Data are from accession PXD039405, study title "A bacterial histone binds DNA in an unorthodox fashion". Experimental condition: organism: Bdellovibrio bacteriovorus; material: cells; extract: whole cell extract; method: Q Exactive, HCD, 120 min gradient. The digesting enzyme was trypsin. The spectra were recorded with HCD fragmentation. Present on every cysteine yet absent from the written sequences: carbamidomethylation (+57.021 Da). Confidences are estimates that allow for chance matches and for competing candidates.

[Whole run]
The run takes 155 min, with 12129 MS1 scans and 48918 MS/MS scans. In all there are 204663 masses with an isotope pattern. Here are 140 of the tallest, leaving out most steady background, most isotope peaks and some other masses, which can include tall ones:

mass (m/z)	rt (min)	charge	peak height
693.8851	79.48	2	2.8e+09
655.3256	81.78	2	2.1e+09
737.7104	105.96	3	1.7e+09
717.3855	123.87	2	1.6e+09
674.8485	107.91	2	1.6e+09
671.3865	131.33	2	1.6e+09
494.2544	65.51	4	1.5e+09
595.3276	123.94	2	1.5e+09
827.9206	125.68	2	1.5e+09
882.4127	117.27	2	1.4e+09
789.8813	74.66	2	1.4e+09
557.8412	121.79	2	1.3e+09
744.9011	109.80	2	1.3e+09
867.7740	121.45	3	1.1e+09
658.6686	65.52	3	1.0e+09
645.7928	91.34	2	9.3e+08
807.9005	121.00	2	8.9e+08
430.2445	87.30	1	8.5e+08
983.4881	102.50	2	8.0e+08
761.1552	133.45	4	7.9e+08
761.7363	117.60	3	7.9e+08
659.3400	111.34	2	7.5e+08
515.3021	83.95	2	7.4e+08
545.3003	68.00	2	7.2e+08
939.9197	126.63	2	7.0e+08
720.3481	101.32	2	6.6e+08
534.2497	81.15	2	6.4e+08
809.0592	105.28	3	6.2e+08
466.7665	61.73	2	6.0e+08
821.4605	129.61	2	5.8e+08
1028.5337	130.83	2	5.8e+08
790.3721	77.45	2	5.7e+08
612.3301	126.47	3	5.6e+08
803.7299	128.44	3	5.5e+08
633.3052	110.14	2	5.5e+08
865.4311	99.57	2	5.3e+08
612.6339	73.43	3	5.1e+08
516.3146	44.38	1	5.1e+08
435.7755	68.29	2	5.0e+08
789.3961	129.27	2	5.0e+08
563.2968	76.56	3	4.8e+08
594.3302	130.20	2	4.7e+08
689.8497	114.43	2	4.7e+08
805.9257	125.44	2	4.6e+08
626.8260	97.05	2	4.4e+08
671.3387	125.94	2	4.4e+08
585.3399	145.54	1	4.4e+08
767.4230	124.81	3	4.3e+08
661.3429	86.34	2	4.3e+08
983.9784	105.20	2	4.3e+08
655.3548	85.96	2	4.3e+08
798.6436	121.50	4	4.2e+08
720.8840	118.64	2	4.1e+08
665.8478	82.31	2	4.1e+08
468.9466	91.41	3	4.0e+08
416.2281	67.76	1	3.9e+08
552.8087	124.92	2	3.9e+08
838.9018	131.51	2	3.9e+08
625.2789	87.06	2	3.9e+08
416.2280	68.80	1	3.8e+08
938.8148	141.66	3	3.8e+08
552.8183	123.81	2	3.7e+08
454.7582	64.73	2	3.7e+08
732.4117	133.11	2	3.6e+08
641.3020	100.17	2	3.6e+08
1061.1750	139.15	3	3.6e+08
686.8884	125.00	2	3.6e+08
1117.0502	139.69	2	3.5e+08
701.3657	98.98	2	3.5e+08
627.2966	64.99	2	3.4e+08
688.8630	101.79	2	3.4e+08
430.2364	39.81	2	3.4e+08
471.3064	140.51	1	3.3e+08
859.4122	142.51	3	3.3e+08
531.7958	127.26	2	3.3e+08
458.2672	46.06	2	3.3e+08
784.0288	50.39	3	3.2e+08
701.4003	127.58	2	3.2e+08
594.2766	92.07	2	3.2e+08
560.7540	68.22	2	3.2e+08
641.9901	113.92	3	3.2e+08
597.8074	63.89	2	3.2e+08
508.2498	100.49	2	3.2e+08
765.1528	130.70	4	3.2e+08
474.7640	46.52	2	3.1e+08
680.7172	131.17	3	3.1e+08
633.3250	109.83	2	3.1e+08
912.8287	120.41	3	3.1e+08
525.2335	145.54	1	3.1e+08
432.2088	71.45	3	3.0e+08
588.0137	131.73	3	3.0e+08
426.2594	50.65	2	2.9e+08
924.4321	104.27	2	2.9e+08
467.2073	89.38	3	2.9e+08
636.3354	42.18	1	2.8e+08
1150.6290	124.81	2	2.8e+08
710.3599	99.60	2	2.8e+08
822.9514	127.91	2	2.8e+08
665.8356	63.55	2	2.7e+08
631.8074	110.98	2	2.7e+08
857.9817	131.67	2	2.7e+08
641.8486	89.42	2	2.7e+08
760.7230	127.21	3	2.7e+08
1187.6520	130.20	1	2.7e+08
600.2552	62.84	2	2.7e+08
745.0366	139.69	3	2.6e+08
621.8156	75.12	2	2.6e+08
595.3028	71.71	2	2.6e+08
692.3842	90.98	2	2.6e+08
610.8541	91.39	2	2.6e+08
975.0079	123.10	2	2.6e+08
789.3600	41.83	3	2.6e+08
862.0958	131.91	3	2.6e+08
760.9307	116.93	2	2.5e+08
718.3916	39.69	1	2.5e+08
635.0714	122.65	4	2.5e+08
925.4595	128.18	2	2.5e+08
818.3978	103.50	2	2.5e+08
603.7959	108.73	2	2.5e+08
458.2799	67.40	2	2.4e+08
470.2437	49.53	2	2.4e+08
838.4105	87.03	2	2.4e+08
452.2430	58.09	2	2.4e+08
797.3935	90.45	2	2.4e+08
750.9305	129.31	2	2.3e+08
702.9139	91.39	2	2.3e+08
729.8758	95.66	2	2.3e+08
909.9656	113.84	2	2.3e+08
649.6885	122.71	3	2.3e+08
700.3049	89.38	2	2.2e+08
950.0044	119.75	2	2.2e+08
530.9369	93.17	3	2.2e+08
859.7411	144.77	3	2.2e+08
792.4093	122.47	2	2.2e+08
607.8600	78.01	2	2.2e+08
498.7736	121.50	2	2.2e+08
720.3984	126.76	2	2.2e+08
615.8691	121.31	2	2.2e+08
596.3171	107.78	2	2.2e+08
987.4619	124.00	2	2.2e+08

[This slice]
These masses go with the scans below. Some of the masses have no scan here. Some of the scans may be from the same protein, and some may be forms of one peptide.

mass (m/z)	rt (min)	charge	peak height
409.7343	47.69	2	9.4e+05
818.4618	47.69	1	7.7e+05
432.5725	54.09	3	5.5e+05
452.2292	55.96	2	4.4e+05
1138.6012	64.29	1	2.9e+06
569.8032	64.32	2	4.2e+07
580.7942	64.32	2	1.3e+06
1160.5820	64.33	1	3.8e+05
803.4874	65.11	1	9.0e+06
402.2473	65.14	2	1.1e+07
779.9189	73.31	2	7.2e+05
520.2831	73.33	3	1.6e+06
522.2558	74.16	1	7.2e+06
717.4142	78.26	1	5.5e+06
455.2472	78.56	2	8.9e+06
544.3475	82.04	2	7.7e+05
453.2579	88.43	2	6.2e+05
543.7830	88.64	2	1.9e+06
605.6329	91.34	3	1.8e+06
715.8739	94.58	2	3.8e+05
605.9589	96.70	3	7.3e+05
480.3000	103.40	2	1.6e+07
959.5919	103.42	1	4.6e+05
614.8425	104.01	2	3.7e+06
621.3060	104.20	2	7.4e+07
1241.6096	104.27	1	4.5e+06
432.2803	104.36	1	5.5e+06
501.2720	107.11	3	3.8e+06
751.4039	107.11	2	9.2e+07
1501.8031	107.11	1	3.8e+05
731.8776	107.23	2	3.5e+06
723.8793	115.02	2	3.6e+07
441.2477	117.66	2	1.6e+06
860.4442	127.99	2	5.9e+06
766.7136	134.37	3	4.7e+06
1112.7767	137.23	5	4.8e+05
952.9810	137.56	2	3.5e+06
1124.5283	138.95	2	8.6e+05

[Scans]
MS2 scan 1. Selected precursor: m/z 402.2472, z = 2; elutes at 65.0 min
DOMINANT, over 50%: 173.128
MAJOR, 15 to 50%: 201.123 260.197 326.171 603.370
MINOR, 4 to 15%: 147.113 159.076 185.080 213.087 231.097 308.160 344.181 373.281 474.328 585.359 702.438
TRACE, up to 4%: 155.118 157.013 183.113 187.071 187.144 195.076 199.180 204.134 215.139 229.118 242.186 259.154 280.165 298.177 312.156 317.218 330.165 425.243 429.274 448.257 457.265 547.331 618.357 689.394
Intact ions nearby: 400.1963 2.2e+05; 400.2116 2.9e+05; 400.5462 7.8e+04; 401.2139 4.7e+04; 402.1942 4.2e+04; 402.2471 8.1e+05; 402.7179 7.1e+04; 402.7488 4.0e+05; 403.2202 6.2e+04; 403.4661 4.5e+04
Rank 1: TVETLLK
Probability correct: 99%
Protein: Putative transcriptional regulator PhoB-like (Bd0374, Q6MQT6)
Peak assignments: 147.113 = y1, 173.128 = a2, 183.113 = b2-H2O, 187.144 = int(TL-CO), 201.123 = b2, 213.087 = int(ET-H2O), 215.139 = int(TL), 229.118 = int(VE), 231.097 = int(ET), 242.186 = y2-H2O, 260.197 = y2, 312.156 = b3-H2O, 326.171 = int(ETL-H2O), 330.165 = b3, 344.181 = int(ETL), 373.281 = y3, 457.265 = int(ETLL), 474.328 = y4, 585.359 = y5-H2O, 603.370 = y5, 702.438 = y6

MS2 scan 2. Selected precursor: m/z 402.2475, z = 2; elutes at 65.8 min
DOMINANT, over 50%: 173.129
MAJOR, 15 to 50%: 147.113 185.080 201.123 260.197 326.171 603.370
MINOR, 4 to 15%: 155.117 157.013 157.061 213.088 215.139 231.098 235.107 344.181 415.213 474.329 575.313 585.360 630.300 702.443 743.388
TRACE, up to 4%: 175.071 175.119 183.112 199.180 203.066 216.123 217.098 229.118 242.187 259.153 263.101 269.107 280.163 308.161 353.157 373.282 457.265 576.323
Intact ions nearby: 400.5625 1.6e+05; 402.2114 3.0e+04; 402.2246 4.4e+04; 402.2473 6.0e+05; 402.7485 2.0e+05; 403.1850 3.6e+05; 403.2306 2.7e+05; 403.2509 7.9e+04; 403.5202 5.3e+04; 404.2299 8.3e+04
Same precursor as scan 1. Shared peaks include that scan's b2, y1, y2, y3, y4, y5 and y6.
Rank 1: TVETLLK
Probability correct: 99%
Protein: Putative transcriptional regulator PhoB-like (Bd0374, Q6MQT6)
Peak assignments: 147.113 = y1, 173.129 = a2, 183.112 = b2-H2O, 201.123 = b2, 213.088 = int(ET-H2O), 215.139 = int(TL), 229.118 = int(VE), 231.098 = int(ET), 242.187 = y2-H2O, 260.197 = y2, 326.171 = int(ETL-H2O), 344.181 = int(ETL), 373.282 = y3, 457.265 = int(ETLL), 474.329 = y4, 585.360 = y5-H2O, 603.370 = y5, 702.443 = y6

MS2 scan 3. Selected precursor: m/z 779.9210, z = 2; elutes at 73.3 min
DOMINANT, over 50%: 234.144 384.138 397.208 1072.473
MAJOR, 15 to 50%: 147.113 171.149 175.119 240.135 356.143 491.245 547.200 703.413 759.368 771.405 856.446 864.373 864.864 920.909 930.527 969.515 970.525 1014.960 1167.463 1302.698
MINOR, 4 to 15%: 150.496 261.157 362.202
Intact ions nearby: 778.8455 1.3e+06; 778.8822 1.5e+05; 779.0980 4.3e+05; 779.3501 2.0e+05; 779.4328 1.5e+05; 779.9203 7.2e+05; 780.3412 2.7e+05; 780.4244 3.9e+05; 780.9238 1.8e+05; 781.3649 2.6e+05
Rank 1: KEEIEQVLVETNK
Probability correct: 99%
Protein: Uncharacterized protein (Bd2795, Q6MJI2)
Peak assignments: 147.113 = y1, 240.135 = b2-H2O, 261.157 = y2, 362.202 = y3, 491.245 = y4, 771.405 = precursor-NH3(2+), 856.446 = b7, 930.527 = y8, 969.515 = b8, 970.525 = b8 isotope

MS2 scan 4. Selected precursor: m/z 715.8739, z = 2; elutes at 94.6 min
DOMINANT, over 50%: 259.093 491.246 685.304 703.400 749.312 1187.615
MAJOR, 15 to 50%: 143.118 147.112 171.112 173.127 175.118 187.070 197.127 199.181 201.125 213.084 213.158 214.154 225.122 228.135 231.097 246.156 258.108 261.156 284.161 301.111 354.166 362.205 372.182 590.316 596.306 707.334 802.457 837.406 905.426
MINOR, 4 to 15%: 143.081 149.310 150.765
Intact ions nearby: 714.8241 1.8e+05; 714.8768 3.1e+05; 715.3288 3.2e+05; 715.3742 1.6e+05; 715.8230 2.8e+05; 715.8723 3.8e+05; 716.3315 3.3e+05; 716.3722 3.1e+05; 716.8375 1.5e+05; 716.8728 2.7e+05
Against scan 3, the neutral mass is about 128.09 Da lighter. Recurring here: scan 3's y1, y2, y3 and y4.
Rank 1: EEIEQVLVETNK
Probability correct: 99%
Protein: Uncharacterized protein (Bd2795, Q6MJI2)
Peak assignments: 147.112 = y1, 231.097 = a2, 259.093 = b2, 261.156 = y2, 354.166 = b3-H2O, 362.205 = y3, 491.246 = y4, 590.316 = y5, 703.400 = y6

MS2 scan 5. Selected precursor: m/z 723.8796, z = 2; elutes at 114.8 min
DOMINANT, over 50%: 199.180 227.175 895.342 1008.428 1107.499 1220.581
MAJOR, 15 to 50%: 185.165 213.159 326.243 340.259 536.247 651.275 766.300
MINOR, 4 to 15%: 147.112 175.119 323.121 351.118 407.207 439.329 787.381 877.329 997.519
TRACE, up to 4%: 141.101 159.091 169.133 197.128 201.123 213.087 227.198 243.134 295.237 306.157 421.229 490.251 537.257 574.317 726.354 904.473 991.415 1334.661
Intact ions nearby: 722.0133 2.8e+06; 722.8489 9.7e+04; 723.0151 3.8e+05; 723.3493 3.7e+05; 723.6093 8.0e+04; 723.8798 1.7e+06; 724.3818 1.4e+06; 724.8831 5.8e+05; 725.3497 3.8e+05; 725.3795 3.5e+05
Rank 1: IILVIEDDETMR
Probability correct: 99%
Protein: Putative transcriptional regulator PhoB-like (Bd0374, Q6MQT6)
Peak assignments: 175.119 = y1, 185.165 = int(LV-CO), 199.180 = a2, 213.159 = int(LV), 227.175 = b2, 243.134 = int(IE), 306.157 = y2, 326.243 = int(ILV), 340.259 = b3, 407.207 = y3, 439.329 = b4, 536.247 = y4, 651.275 = y5, 766.300 = y6, 877.329 = y7-H2O, 895.342 = y7, 1008.428 = y8, 1107.499 = y9, 1220.581 = y10

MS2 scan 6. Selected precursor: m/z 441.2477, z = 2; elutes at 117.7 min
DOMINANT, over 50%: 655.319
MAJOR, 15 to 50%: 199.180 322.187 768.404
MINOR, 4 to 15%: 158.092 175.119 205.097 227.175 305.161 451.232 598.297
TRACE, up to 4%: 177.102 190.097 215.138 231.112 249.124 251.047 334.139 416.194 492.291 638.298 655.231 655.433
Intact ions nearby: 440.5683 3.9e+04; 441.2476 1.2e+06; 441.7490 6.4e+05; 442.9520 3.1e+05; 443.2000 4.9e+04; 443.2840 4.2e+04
Rank 1: LLGFEFR
Probability correct: 99%
Protein: Uncharacterized protein (Bd2795, Q6MJI2)
Peak assignments: 158.092 = y1-NH3, 175.119 = y1, 177.102 = int(GF-CO), 199.180 = a2, 205.097 = int(GF), 227.175 = b2, 305.161 = y2-NH3, 322.187 = y2, 334.139 = int(GFE), 451.232 = y3, 598.297 = y4, 638.298 = y5-NH3, 655.319 = y5, 768.404 = y6

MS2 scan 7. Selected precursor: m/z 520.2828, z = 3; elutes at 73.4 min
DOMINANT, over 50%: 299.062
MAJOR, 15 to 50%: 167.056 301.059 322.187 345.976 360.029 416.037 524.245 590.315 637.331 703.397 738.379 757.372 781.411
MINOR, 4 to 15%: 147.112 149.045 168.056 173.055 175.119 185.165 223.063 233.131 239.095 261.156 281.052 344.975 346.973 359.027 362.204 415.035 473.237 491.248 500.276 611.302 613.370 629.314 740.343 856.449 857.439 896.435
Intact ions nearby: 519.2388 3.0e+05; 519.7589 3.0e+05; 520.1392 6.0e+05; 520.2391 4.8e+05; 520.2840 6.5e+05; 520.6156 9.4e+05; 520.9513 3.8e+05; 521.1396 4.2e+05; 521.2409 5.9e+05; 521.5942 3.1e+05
Same neutral mass as scan 3, at another charge and at about the same time. Recurring here: scan 3's b7, y1, y2, y3 and y4.
Rank 1: KEEIEQVLVETNK
Probability correct: 99%
Protein: Uncharacterized protein (Bd2795, Q6MJI2)
Peak assignments: 147.112 = y1, 261.156 = y2, 362.204 = y3, 473.237 = y4-H2O, 491.248 = y4, 500.276 = b4, 590.315 = y5, 611.302 = b5-H2O, 629.314 = b5, 703.397 = y6, 740.343 = b6-NH3, 757.372 = b6, 856.449 = b7

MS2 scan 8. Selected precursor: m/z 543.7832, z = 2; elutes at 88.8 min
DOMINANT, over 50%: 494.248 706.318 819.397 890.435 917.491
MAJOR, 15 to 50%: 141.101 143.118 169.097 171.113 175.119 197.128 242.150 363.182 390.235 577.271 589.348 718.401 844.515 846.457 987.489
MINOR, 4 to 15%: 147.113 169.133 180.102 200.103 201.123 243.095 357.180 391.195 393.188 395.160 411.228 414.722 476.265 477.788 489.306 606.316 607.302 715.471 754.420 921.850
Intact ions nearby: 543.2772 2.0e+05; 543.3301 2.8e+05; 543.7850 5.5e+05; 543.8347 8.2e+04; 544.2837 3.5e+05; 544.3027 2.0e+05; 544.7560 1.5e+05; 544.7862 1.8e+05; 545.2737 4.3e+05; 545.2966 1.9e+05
Rank 1: VPALEWSER
Probability correct: 99%
Protein: Uncharacterized protein (Bd2795, Q6MJI2)
Peak assignments: 141.101 = int(PA-CO), 169.097 = int(PA), 169.133 = a2, 175.119 = y1, 197.128 = b2, 391.195 = y3, 494.248 = y8(2+), 577.271 = y4, 706.318 = y5, 819.397 = y6, 890.435 = y7, 987.489 = y8
Likely also present: AVAQELIGMR, 2+, precursor 544.30. Ions: 171.113 = b2, 242.150 = b3, 363.182 = y3, 476.265 = y4, 589.348 = y5, 917.491 = y8

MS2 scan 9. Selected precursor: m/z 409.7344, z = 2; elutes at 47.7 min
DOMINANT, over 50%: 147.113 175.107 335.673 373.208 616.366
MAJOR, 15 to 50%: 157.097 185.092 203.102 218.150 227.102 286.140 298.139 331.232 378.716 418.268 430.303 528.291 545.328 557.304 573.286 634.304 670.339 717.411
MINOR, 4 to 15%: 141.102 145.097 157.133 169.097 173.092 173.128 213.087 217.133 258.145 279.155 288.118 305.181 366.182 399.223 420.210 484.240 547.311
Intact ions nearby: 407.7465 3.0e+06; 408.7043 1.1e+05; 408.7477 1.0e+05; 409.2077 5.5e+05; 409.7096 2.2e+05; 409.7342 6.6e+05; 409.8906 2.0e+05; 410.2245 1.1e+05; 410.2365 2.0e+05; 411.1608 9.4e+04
Rank 1: TTADVLAK
Probability correct: 99%
Protein: Uncharacterized protein (Bd1668, Q6MMG3)
Peak assignments: 147.113 = y1, 175.107 = a2, 185.092 = b2-H2O, 203.102 = b2, 218.150 = y2, 286.140 = int(ADV), 288.118 = int(TAD), 331.232 = y3, 399.223 = int(ADVL), 430.303 = y4, 545.328 = y5, 616.366 = y6, 717.411 = y7

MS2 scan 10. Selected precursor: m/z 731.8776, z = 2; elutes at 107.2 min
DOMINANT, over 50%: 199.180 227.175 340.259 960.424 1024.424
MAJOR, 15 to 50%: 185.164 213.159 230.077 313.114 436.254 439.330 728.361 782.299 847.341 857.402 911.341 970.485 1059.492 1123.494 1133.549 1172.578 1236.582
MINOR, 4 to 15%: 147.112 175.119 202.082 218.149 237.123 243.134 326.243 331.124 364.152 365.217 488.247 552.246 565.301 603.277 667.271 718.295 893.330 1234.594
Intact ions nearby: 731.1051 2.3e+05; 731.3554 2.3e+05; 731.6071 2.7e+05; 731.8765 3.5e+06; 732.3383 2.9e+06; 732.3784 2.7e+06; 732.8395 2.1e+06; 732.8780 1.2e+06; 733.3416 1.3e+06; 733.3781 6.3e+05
Relative to scan 5, this peptide measures about 16.00 Da heavier. Shared peaks include scan 5's b2, b3, b4 and y1. Moved by the same mass: that scan's y4 to 552.246, y5 to 667.271, y6 to 782.299, y7 to 911.341, y8 to 1024.424.
Rank 1: IILVIEDDETM(ox)R
Probability correct: 99%
Protein: Putative transcriptional regulator PhoB-like (Bd0374, Q6MQT6)
Peak assignments: 175.119 = y1, 185.164 = int(LV-CO), 199.180 = a2, 213.159 = int(LV), 227.175 = b2, 243.134 = int(IE), 326.243 = int(ILV), 340.259 = b3, 439.330 = b4, 488.247 = y4-CH4SO, 552.246 = y4, 603.277 = y5-CH4SO, 667.271 = y5, 718.295 = y6-CH4SO, 782.299 = y6, 847.341 = y7-CH4SO, 893.330 = y7-H2O, 911.341 = y7, 960.424 = y8-CH4SO, 1024.424 = y8, 1059.492 = y9-CH4SO, 1123.494 = y9, 1172.578 = y10-CH4SO, 1236.582 = y10
Likely also present: NDTYLEYEAFAK, 2+, precursor 732.34. Ions: 147.112 = y1, 218.149 = y2, 230.077 = b2, 331.124 = b3, 365.217 = y3, 436.254 = y4, 565.301 = y5, 728.361 = y6, 857.402 = y7, 970.485 = y8, 1133.549 = y9, 1234.594 = y10

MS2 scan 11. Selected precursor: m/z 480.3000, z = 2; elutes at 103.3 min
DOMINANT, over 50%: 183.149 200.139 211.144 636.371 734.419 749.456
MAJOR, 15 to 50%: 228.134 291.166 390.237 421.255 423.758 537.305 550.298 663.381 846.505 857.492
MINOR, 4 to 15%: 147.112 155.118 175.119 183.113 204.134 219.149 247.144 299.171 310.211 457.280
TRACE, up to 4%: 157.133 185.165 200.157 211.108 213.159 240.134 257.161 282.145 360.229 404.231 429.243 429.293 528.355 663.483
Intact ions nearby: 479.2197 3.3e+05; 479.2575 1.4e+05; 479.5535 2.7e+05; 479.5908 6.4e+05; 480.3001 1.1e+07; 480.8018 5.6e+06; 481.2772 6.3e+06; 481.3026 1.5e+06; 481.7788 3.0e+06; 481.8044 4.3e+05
Rank 1: IPLVFVSGK
Probability correct: 99%
Protein: Putative transcriptional regulator PhoB-like (Bd0374, Q6MQT6)
Peak assignments: 147.112 = y1, 183.149 = a2, 185.165 = int(LV-CO), 204.134 = y2, 211.144 = b2, 213.159 = int(LV), 219.149 = int(VF-CO), 247.144 = int(VF), 291.166 = y3, 310.211 = int(PLV), 360.229 = int(LVF), 390.237 = y4, 423.758 = y8(2+), 457.280 = int(PLVF), 537.305 = y5, 636.371 = y6, 749.456 = y7, 846.505 = y8
Likely also present: NLALEFVR, 2+, precursor 481.28. Ions: 175.119 = y1, 228.134 = b2, 299.171 = b3, 421.255 = y3, 550.298 = y4, 663.381 = y5, 734.419 = y6

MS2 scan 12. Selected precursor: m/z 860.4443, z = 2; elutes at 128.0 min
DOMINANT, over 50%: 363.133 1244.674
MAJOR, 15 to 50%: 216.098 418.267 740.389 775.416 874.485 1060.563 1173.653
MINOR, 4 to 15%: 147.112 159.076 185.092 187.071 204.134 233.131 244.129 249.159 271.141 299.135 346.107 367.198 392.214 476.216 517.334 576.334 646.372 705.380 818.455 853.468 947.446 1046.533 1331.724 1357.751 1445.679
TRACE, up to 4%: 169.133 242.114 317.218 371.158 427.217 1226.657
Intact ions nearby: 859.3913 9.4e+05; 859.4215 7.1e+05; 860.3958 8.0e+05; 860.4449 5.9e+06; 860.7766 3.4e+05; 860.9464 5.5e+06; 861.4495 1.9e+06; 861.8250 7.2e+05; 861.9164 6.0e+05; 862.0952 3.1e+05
Rank 1: GETTSALWVEEVTGLK
Probability correct: 99%
Protein: Uncharacterized protein (Bd1668, Q6MMG3)
Peak assignments: 147.112 = y1, 159.076 = a2, 187.071 = b2, 317.218 = y3, 371.158 = b4-H2O, 418.267 = y4, 517.334 = y5, 646.372 = y6, 775.416 = y7, 874.485 = y8, 1060.563 = y9, 1173.653 = y10, 1226.657 = y11-H2O, 1244.674 = y11, 1331.724 = y12

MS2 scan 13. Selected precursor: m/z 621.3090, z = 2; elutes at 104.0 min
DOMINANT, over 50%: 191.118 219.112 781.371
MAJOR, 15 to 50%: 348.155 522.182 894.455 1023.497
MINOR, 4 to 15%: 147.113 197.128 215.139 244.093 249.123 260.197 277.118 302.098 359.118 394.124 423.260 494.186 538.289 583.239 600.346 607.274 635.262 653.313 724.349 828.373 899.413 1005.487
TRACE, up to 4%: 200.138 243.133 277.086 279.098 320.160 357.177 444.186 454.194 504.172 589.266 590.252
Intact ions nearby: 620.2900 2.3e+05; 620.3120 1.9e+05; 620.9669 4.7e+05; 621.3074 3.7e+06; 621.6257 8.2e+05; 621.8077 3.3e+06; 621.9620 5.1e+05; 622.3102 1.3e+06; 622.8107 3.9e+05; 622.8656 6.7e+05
Rank 1: AFEIGADDYIK
Probability correct: 99%
Protein: Putative transcriptional regulator PhoB-like (Bd0374, Q6MQT6)
Peak assignments: 147.113 = y1, 191.118 = a2, 215.139 = int(EI-CO), 219.112 = b2, 243.133 = int(EI), 244.093 = int(GAD), 249.123 = int(FE-CO), 260.197 = y2, 277.118 = int(FE), 279.098 = int(DY), 302.098 = int(ADD), 320.160 = a3, 348.155 = b3, 357.177 = int(IGAD), 359.118 = int(GADD), 394.124 = int(DDY), 423.260 = y3, 538.289 = y4, 653.313 = y5, 724.349 = y6, 781.371 = y7, 894.455 = y8, 1005.487 = y9-H2O, 1023.497 = y9

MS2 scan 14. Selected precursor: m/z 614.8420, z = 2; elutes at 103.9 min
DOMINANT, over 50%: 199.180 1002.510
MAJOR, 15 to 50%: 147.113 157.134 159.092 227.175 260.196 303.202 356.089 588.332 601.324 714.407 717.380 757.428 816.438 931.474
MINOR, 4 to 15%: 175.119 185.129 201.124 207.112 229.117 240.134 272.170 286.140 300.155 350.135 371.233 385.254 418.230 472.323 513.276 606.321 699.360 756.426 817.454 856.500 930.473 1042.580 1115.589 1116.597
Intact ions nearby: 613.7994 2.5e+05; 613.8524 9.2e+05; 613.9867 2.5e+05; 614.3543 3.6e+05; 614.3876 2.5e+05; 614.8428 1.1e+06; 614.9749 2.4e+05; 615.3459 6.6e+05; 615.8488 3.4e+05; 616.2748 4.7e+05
Rank 1: LLADVEGLDGVK
Probability correct: 99%
Protein: Uncharacterized protein (Bd1668, Q6MMG3)
Peak assignments: 147.113 = y1, 157.134 = int(LA-CO), 185.129 = int(LA), 199.180 = a2, 201.124 = int(VE-CO), 227.175 = b2, 229.117 = int(VE), 286.140 = int(ADV), 300.155 = int(LAD), 303.202 = y3, 418.230 = y4, 588.332 = y6, 606.321 = precursor-NH3(2+), 699.360 = y7-H2O, 717.380 = y7, 816.438 = y8, 931.474 = y9, 1002.510 = y10, 1115.589 = y11, 1116.597 = y11 isotope

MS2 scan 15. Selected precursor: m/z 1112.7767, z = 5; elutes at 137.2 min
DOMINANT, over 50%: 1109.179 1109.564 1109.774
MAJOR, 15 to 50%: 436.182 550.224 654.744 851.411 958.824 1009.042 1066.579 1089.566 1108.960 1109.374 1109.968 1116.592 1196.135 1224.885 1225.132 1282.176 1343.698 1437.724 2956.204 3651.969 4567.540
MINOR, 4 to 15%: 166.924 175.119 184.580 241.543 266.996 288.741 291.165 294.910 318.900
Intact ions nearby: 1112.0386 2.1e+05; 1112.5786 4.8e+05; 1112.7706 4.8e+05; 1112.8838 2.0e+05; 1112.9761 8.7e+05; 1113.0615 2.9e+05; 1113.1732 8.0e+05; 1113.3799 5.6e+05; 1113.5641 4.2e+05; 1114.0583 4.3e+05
Rank 1: none found

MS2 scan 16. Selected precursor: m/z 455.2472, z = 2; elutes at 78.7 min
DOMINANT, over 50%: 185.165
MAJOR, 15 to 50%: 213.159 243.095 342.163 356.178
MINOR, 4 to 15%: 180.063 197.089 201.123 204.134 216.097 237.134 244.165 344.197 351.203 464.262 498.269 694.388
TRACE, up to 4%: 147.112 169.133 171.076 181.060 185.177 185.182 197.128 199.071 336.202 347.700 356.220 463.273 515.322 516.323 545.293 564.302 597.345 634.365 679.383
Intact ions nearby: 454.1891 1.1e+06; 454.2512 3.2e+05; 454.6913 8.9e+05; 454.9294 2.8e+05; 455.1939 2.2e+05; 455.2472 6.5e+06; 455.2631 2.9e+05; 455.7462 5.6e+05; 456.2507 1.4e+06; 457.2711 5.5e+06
Rank 1: TNPVFFGK
Probability correct: 90%
Protein: Uncharacterized protein (Bd2795, Q6MJI2)
Peak assignments: 147.112 = y1, 199.071 = b2-NH3, 204.134 = y2, 216.097 = b2, 347.700 = y6(2+), 351.203 = y3, 498.269 = y4, 597.345 = y5, 694.388 = y6

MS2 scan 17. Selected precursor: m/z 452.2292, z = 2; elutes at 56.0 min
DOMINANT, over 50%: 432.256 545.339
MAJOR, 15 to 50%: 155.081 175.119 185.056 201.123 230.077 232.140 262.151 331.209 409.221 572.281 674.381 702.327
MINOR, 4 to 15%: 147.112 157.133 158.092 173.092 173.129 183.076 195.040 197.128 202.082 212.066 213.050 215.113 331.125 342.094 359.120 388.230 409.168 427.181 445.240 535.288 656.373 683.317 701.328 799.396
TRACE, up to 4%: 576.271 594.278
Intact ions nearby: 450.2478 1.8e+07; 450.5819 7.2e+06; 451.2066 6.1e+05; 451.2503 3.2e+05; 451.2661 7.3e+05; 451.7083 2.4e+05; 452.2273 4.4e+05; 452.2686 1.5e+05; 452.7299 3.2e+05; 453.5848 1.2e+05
Rank 1: DNELTVGR
Probability correct: 99%
Protein: Uncharacterized protein (Bd2795, Q6MJI2)
Peak assignments: 158.092 = y1-NH3, 173.129 = int(TV-CO), 175.119 = y1, 201.123 = int(TV), 202.082 = a2, 212.066 = b2-H2O, 213.050 = b2-NH3, 215.113 = y2-NH3, 230.077 = b2, 232.140 = y2, 331.125 = a3, 331.209 = y3, 342.094 = b3-NH3, 359.120 = b3, 432.256 = y4, 545.339 = y5, 656.373 = y6-H2O, 674.381 = y6

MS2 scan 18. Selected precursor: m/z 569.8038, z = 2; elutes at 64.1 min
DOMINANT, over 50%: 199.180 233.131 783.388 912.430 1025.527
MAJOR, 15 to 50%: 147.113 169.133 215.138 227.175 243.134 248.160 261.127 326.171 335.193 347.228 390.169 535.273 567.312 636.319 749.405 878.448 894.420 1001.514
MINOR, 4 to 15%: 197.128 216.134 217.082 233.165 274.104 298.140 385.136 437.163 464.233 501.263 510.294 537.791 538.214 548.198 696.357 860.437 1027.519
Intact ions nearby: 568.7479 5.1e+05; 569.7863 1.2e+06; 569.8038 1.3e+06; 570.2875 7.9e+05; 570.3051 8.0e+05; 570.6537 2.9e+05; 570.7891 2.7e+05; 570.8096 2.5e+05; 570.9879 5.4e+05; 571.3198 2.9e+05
Rank 1: ILESEGYVTK
Probability correct: 99%
Protein: Putative transcriptional regulator PhoB-like (Bd0374, Q6MQT6)
Peak assignments: 147.113 = y1, 199.180 = a2, 215.138 = int(LE-CO), 217.082 = int(ES), 227.175 = b2, 243.134 = int(LE), 248.160 = y2, 274.104 = int(SEG), 347.228 = y3, 437.163 = int(SEGY), 510.294 = y4, 567.312 = y5, 696.357 = y6, 783.388 = y7, 894.420 = y8-H2O, 912.430 = y8

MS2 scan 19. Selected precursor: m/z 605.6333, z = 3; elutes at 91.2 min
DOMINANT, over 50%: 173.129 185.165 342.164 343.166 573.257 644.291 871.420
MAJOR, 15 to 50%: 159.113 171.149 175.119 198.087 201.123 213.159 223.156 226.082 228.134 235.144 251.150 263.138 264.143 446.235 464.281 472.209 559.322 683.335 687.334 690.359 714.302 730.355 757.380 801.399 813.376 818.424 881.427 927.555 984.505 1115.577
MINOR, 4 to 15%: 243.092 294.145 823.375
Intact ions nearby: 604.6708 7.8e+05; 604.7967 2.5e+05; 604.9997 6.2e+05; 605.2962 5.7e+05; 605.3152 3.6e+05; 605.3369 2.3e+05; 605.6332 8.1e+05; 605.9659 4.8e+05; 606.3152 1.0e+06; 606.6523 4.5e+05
Rank 1: QNLSSSDVLNLATHCR
Probability correct: 99%
Protein: Uncharacterized protein (Bd2795, Q6MJI2)
Peak assignments: 175.119 = y1, 226.082 = b2-NH3, 472.209 = y3, 573.257 = y4, 644.291 = y5, 714.302 = b7-H2O, 730.355 = y13(2+), 757.380 = y6, 813.376 = b8-H2O, 871.420 = y7, 984.505 = y8

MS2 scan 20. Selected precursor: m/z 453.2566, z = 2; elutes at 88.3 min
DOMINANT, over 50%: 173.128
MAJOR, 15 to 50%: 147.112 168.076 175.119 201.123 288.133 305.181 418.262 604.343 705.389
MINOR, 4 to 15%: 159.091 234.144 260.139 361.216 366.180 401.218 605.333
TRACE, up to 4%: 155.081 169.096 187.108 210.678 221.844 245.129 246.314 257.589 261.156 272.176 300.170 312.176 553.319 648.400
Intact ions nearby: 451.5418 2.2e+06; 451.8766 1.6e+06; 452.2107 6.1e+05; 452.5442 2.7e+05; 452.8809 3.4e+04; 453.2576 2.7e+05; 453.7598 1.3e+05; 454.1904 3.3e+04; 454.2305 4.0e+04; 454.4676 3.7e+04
Rank 1: SLTWLASK
Probability correct: 99%
Protein: Uncharacterized protein (Bd1948, Q6MLQ9)
Peak assignments: 147.112 = y1, 159.091 = immonium W, 173.128 = a2, 201.123 = b2, 234.144 = y2, 260.139 = int(TW-CO), 272.176 = int(WL-CO), 288.133 = int(TW), 300.170 = int(WL), 305.181 = y3, 401.218 = int(LTW), 418.262 = y4, 604.343 = y5, 705.389 = y6

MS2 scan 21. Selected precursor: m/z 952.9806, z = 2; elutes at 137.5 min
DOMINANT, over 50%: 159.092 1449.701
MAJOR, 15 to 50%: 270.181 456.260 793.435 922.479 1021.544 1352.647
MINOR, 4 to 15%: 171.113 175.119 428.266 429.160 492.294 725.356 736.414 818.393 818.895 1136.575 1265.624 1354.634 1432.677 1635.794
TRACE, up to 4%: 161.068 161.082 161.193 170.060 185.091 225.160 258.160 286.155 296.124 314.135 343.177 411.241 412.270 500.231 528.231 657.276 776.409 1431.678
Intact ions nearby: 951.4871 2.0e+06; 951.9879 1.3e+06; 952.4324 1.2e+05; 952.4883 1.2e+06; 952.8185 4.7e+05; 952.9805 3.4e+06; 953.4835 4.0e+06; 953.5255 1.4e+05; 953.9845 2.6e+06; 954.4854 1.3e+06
Rank 1: LGVWPSEDVEGPFGFLR
Probability correct: 99%
Protein: Uncharacterized protein (Bd1948, Q6MLQ9)
Peak assignments: 159.092 = immonium W, 171.113 = b2, 175.119 = y1, 185.091 = int(PS), 258.160 = int(VW-CO), 270.181 = b3, 286.155 = int(VW), 296.124 = int(PSE-H2O), 314.135 = int(PSE), 343.177 = int(GVW), 428.266 = a4, 429.160 = int(PSED), 456.260 = b4, 492.294 = y4, 528.231 = int(PSEDV), 657.276 = int(PSEDVE), 725.356 = y13(2+), 736.414 = y6, 776.409 = y7-NH3, 793.435 = y7, 818.393 = y14(2+), 818.895 = y14(2+) isotope, 922.479 = y8, 1021.544 = y9, 1136.575 = y10, 1265.624 = y11, 1352.647 = y12, 1431.678 = y13-H2O, 1432.677 = y13-NH3, 1449.701 = y13, 1635.794 = y14

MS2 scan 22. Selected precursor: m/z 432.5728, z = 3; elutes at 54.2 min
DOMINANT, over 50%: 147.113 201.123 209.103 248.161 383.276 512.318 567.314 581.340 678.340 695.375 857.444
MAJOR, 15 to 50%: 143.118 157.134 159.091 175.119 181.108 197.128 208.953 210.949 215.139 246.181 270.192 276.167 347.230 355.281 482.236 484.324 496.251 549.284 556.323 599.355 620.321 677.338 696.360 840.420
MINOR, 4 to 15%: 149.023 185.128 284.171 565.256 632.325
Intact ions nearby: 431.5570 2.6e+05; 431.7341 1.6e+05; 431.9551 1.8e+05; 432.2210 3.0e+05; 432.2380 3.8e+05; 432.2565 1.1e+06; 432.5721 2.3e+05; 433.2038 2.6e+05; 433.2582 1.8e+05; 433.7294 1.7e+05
Rank 1: RILESEGYVTK picked at isotope +1
Probability correct: 99%
Protein: Putative transcriptional regulator PhoB-like (Bd0374, Q6MQT6)
Peak assignments: 147.113 = y1, 248.161 = y2, 270.192 = b2, 347.230 = y3, 355.281 = a3, 383.276 = b3, 484.324 = a4, 512.318 = b4, 567.314 = y5, 581.340 = b5-H2O, 599.355 = b5, 678.340 = y6-H2O, 696.360 = y6

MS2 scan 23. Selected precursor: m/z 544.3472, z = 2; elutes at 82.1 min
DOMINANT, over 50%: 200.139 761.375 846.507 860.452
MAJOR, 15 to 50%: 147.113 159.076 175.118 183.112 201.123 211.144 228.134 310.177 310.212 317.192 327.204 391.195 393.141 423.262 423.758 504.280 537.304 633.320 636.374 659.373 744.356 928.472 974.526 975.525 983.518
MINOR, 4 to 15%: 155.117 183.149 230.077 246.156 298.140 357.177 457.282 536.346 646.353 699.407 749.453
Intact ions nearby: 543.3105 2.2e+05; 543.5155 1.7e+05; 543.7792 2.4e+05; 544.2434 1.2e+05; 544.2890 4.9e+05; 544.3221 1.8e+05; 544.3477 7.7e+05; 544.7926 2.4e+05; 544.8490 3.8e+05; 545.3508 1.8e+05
Compared with scan 11, this peptide measures about 128.09 Da heavier. The peaks in common include scan 11's y1, y5, y6, y7, y8 and y8(2+).
Rank 1: KIPLVFVSGK
Probability correct: 99%
Protein: Putative transcriptional regulator PhoB-like (Bd0374, Q6MQT6)
Peak assignments: 147.113 = y1, 310.177 = y6-NH3(2+), 310.212 = int(PLV), 423.758 = y8(2+), 457.282 = int(PLVF), 537.304 = y5, 636.374 = y6, 749.453 = y7, 846.507 = y8
Likely also present: NLVQEISER, 2+, precursor 544.29. Ions: 175.118 = y1, 228.134 = b2, 327.204 = b3, 391.195 = y3, 504.280 = y4, 633.320 = y5, 761.375 = y6, 860.452 = y7

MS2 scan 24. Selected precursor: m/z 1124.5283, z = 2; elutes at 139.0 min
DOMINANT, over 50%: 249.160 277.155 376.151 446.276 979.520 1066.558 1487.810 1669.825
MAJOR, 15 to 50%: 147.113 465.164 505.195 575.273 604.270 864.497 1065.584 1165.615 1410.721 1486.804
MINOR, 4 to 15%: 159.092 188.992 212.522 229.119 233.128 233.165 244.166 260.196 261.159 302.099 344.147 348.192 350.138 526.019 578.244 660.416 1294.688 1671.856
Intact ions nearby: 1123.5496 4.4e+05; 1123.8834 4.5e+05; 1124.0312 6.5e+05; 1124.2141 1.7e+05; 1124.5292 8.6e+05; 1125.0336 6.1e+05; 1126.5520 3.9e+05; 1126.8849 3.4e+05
Rank 1: LYADDPYDEVSN(deam)GFTLWLK picked at isotope +1
Probability correct: 90%
Protein: Uncharacterized protein (Bd1948, Q6MLQ9)
Peak assignments: 147.113 = y1, 159.092 = immonium W, 229.119 = int(EV), 249.160 = a2, 260.196 = y2, 277.155 = b2, 302.099 = int(ADD), 344.147 = int(DEV), 348.192 = b3, 376.151 = int(DPY), 446.276 = y3, 465.164 = int(YADD), 505.195 = int(PYDE), 578.244 = b5, 660.416 = y5, 864.497 = y7, 979.520 = y8, 1066.558 = y9, 1165.615 = y10, 1294.688 = y11, 1669.825 = y14

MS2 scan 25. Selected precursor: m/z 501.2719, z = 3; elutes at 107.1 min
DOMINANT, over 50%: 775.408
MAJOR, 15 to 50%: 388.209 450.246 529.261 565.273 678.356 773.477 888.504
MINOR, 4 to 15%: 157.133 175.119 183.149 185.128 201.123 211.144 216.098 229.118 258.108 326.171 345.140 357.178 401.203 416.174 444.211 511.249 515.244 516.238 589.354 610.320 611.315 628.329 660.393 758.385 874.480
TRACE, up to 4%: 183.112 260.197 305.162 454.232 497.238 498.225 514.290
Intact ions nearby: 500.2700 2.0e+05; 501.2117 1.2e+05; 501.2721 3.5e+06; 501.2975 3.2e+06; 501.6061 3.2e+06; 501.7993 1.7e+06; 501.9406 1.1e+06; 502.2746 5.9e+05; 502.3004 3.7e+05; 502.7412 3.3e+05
Rank 1: IASQEVVPLDQFR
Probability correct: 99%
Protein: Putative transcriptional regulator PhoB-like (Bd0374, Q6MQT6)
Peak assignments: 157.133 = a2, 175.119 = y1, 183.149 = int(PL-CO), 185.128 = b2, 211.144 = int(PL), 216.098 = int(SQ), 258.108 = int(QE), 305.162 = y2-NH3, 326.171 = int(PLD), 345.140 = int(SQE), 357.178 = int(QEV), 388.209 = y6(2+), 416.174 = int(ASQE), 444.211 = int(SQEV), 450.246 = y3, 454.232 = int(PLDQ), 511.249 = b5-H2O, 529.261 = b5, 565.273 = y4, 610.320 = b6-H2O, 628.329 = b6, 678.356 = y5, 758.385 = y6-NH3, 775.408 = y6, 874.480 = y7
Likely also present: IDLASEIIK, 2+, precursor 501.30. Ions: 229.118 = b2, 260.197 = y2, 589.354 = y5, 660.393 = y6, 773.477 = y7, 888.504 = y8

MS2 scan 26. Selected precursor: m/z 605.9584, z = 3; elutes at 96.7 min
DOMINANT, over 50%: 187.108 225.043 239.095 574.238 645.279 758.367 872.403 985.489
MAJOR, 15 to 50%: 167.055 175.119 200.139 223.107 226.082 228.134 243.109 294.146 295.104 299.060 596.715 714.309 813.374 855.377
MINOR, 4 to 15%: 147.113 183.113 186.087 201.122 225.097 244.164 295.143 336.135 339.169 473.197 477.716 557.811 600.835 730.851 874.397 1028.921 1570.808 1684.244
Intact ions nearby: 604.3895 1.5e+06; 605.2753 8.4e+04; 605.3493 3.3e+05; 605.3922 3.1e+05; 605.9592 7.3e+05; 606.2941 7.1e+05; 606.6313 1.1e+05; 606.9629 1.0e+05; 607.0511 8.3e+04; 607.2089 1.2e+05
Compared with scan 19, the neutral mass is about 0.98 Da heavier. Shifted by that mass: that scan's y4 to 574.238, y5 to 645.279, y6 to 758.367, y7 to 872.403, y8 to 985.489.
Rank 1: QNLSSSDVLNLATHCR(cit)
Probability correct: 85%
Protein: Uncharacterized protein (Bd2795, Q6MJI2)
Peak assignments: 183.113 = int(LS-H2O), 200.139 = int(NL-CO), 201.122 = int(LS), 225.097 = b2-H2O, 226.082 = b2-NH3, 228.134 = int(NL), 243.109 = b2, 336.135 = y2, 339.169 = b3-NH3, 473.197 = y3, 574.238 = y4, 645.279 = y5, 714.309 = b7-H2O, 730.851 = y13(2+), 758.367 = y6, 813.374 = b8-H2O, 855.377 = y7-NH3, 872.403 = y7, 985.489 = y8

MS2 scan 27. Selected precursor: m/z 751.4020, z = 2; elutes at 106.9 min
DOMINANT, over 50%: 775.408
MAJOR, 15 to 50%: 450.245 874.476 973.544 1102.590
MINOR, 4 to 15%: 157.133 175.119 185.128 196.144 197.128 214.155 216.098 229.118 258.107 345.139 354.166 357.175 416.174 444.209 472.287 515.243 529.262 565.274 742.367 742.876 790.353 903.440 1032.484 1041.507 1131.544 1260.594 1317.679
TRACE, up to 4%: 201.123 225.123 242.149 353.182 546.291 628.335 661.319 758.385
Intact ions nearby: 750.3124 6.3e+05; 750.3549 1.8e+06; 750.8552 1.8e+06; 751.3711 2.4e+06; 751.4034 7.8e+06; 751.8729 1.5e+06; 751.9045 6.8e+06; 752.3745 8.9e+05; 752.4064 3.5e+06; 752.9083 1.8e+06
The same neutral mass as scan 25, at another charge and at about the same time. Recurring here: that scan's b2, b5, b6, y1, y3, y4, y6 and y7.
Rank 1: IASQEVVPLDQFR
Probability correct: 99%
Protein: Putative transcriptional regulator PhoB-like (Bd0374, Q6MQT6)
Peak assignments: 157.133 = a2, 175.119 = y1, 185.128 = b2, 197.128 = int(VP), 201.123 = int(EV-CO), 216.098 = int(SQ), 229.118 = int(EV), 258.107 = int(QE), 345.139 = int(SQE), 357.175 = int(QEV), 444.209 = int(SQEV), 450.245 = y3, 529.262 = b5, 565.274 = y4, 628.335 = b6, 758.385 = y6-NH3, 775.408 = y6, 874.476 = y7, 973.544 = y8, 1102.590 = y9, 1317.679 = y11

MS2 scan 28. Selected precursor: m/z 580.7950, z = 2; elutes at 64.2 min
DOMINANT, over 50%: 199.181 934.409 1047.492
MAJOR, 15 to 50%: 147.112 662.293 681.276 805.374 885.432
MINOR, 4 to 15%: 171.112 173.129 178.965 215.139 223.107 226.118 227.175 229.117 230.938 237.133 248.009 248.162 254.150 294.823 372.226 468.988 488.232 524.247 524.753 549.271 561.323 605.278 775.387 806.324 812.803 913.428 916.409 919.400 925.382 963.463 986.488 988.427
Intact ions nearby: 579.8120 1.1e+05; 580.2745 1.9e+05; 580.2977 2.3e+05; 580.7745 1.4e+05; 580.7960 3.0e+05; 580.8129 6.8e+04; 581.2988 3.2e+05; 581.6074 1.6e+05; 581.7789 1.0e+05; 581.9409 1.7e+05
Relative to scan 18, the neutral mass is about 21.98 Da heavier. The peaks in common include scan 18's b2, y1 and y2. Shifted by that mass: that scan's y7 to 805.374, y8 to 934.409.
Rank 1: ILESEGYVTK with a sodium ion in place of a proton (+21.982 Da) (unlocalised)
Probability correct: 90%
Protein: Putative transcriptional regulator PhoB-like (Bd0374, Q6MQT6)
Peak assignments: 147.112 = y1, 199.181 = a2, 227.175 = b2, 248.162 = y2, 524.247 = y9(2+), 524.753 = y9(2+) isotope, 805.374 = y7, 885.432 = a8, 913.428 = b8, 916.409 = y8-H2O, 934.409 = y8, 1047.492 = y9

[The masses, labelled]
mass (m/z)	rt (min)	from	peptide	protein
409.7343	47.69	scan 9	TTADVLAK	Uncharacterized protein (Q6MMG3)
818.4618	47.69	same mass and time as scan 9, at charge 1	TTADVLAK	Uncharacterized protein (Q6MMG3)
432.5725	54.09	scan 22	RILESEGYVTK picked at isotope +1	Putative transcriptional regulator PhoB-like (Q6MQT6)
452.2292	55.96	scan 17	DNELTVGR	Uncharacterized protein (Q6MJI2)
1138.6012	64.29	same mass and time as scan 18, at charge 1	ILESEGYVTK	Putative transcriptional regulator PhoB-like (Q6MQT6)
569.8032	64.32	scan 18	ILESEGYVTK	Putative transcriptional regulator PhoB-like (Q6MQT6)
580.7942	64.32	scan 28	ILESEGYVTK + a sodium ion in place of a proton (+21.982 Da) (site open)	Putative transcriptional regulator PhoB-like (Q6MQT6)
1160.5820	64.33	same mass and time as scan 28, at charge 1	ILESEGYVTK and a sodium ion in place of a proton (+21.982 Da), position not fixed by the fragments	Putative transcriptional regulator PhoB-like (Q6MQT6)
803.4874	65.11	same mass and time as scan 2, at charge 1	TVETLLK	Putative transcriptional regulator PhoB-like (Q6MQT6)
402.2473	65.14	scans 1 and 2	TVETLLK	Putative transcriptional regulator PhoB-like (Q6MQT6)
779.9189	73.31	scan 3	KEEIEQVLVETNK	Uncharacterized protein (Q6MJI2)
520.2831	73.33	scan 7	KEEIEQVLVETNK	Uncharacterized protein (Q6MJI2)
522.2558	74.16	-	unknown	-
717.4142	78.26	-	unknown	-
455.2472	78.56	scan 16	TNPVFFGK	Uncharacterized protein (Q6MJI2)
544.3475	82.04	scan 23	KIPLVFVSGK	Putative transcriptional regulator PhoB-like (Q6MQT6)
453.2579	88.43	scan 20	SLTWLASK	Uncharacterized protein (Q6MLQ9)
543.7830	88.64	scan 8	VPALEWSER	Uncharacterized protein (Q6MJI2)
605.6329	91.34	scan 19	QNLSSSDVLNLATHCR	Uncharacterized protein (Q6MJI2)
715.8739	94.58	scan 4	EEIEQVLVETNK	Uncharacterized protein (Q6MJI2)
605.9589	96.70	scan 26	QNLSSSDVLNLATHCR(cit)	Uncharacterized protein (Q6MJI2)
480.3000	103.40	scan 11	IPLVFVSGK	Putative transcriptional regulator PhoB-like (Q6MQT6)
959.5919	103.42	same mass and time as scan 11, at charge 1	IPLVFVSGK	Putative transcriptional regulator PhoB-like (Q6MQT6)
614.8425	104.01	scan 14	LLADVEGLDGVK	Uncharacterized protein (Q6MMG3)
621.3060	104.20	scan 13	AFEIGADDYIK	Putative transcriptional regulator PhoB-like (Q6MQT6)
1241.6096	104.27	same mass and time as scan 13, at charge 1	AFEIGADDYIK	Putative transcriptional regulator PhoB-like (Q6MQT6)
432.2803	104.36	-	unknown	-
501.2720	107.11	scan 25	IASQEVVPLDQFR	Putative transcriptional regulator PhoB-like (Q6MQT6)
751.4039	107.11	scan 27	IASQEVVPLDQFR	Putative transcriptional regulator PhoB-like (Q6MQT6)
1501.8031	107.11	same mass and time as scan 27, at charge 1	IASQEVVPLDQFR	Putative transcriptional regulator PhoB-like (Q6MQT6)
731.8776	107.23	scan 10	IILVIEDDETM(ox)R	Putative transcriptional regulator PhoB-like (Q6MQT6)
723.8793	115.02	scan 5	IILVIEDDETMR	Putative transcriptional regulator PhoB-like (Q6MQT6)
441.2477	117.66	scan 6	LLGFEFR	Uncharacterized protein (Q6MJI2)
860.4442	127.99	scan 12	GETTSALWVEEVTGLK	Uncharacterized protein (Q6MMG3)
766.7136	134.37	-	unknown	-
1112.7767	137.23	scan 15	unknown	-
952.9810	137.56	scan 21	LGVWPSEDVEGPFGFLR	Uncharacterized protein (Q6MLQ9)
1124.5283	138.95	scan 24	LYADDPYDEVSN(deam)GFTLWLK picked at isotope +1	Uncharacterized protein (Q6MLQ9)

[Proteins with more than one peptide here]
- Scans 1, 2, 5, 10, 11, 13, 18, 22, 23, 25, 27 and 28: 8 peptides of Putative transcriptional regulator PhoB-like (Bd0374, Q6MQT6). These scans cover residues 23-35, 45-56, 61-71, 117-126, 135-145 and 156-162 of its 165 residues.
- Scans 3, 4, 6, 7, 8, 16, 17, 19 and 26: 7 peptides of Uncharacterized protein (Bd2795, Q6MJI2). These scans cover residues 18-25, 58-64, 194-201, 205-217, 229-237 and 273-288 of its 299 residues.
- Scans 9, 12 and 14: 3 peptides of Uncharacterized protein (Bd1668, Q6MMG3). These scans cover residues 77-92, 151-162 and 216-223 of its 349 residues.
- Scans 20, 21 and 24: 3 peptides of Uncharacterized protein (Bd1948, Q6MLQ9). These scans cover residues 39-55, 67-85 and 183-190 of its 434 residues.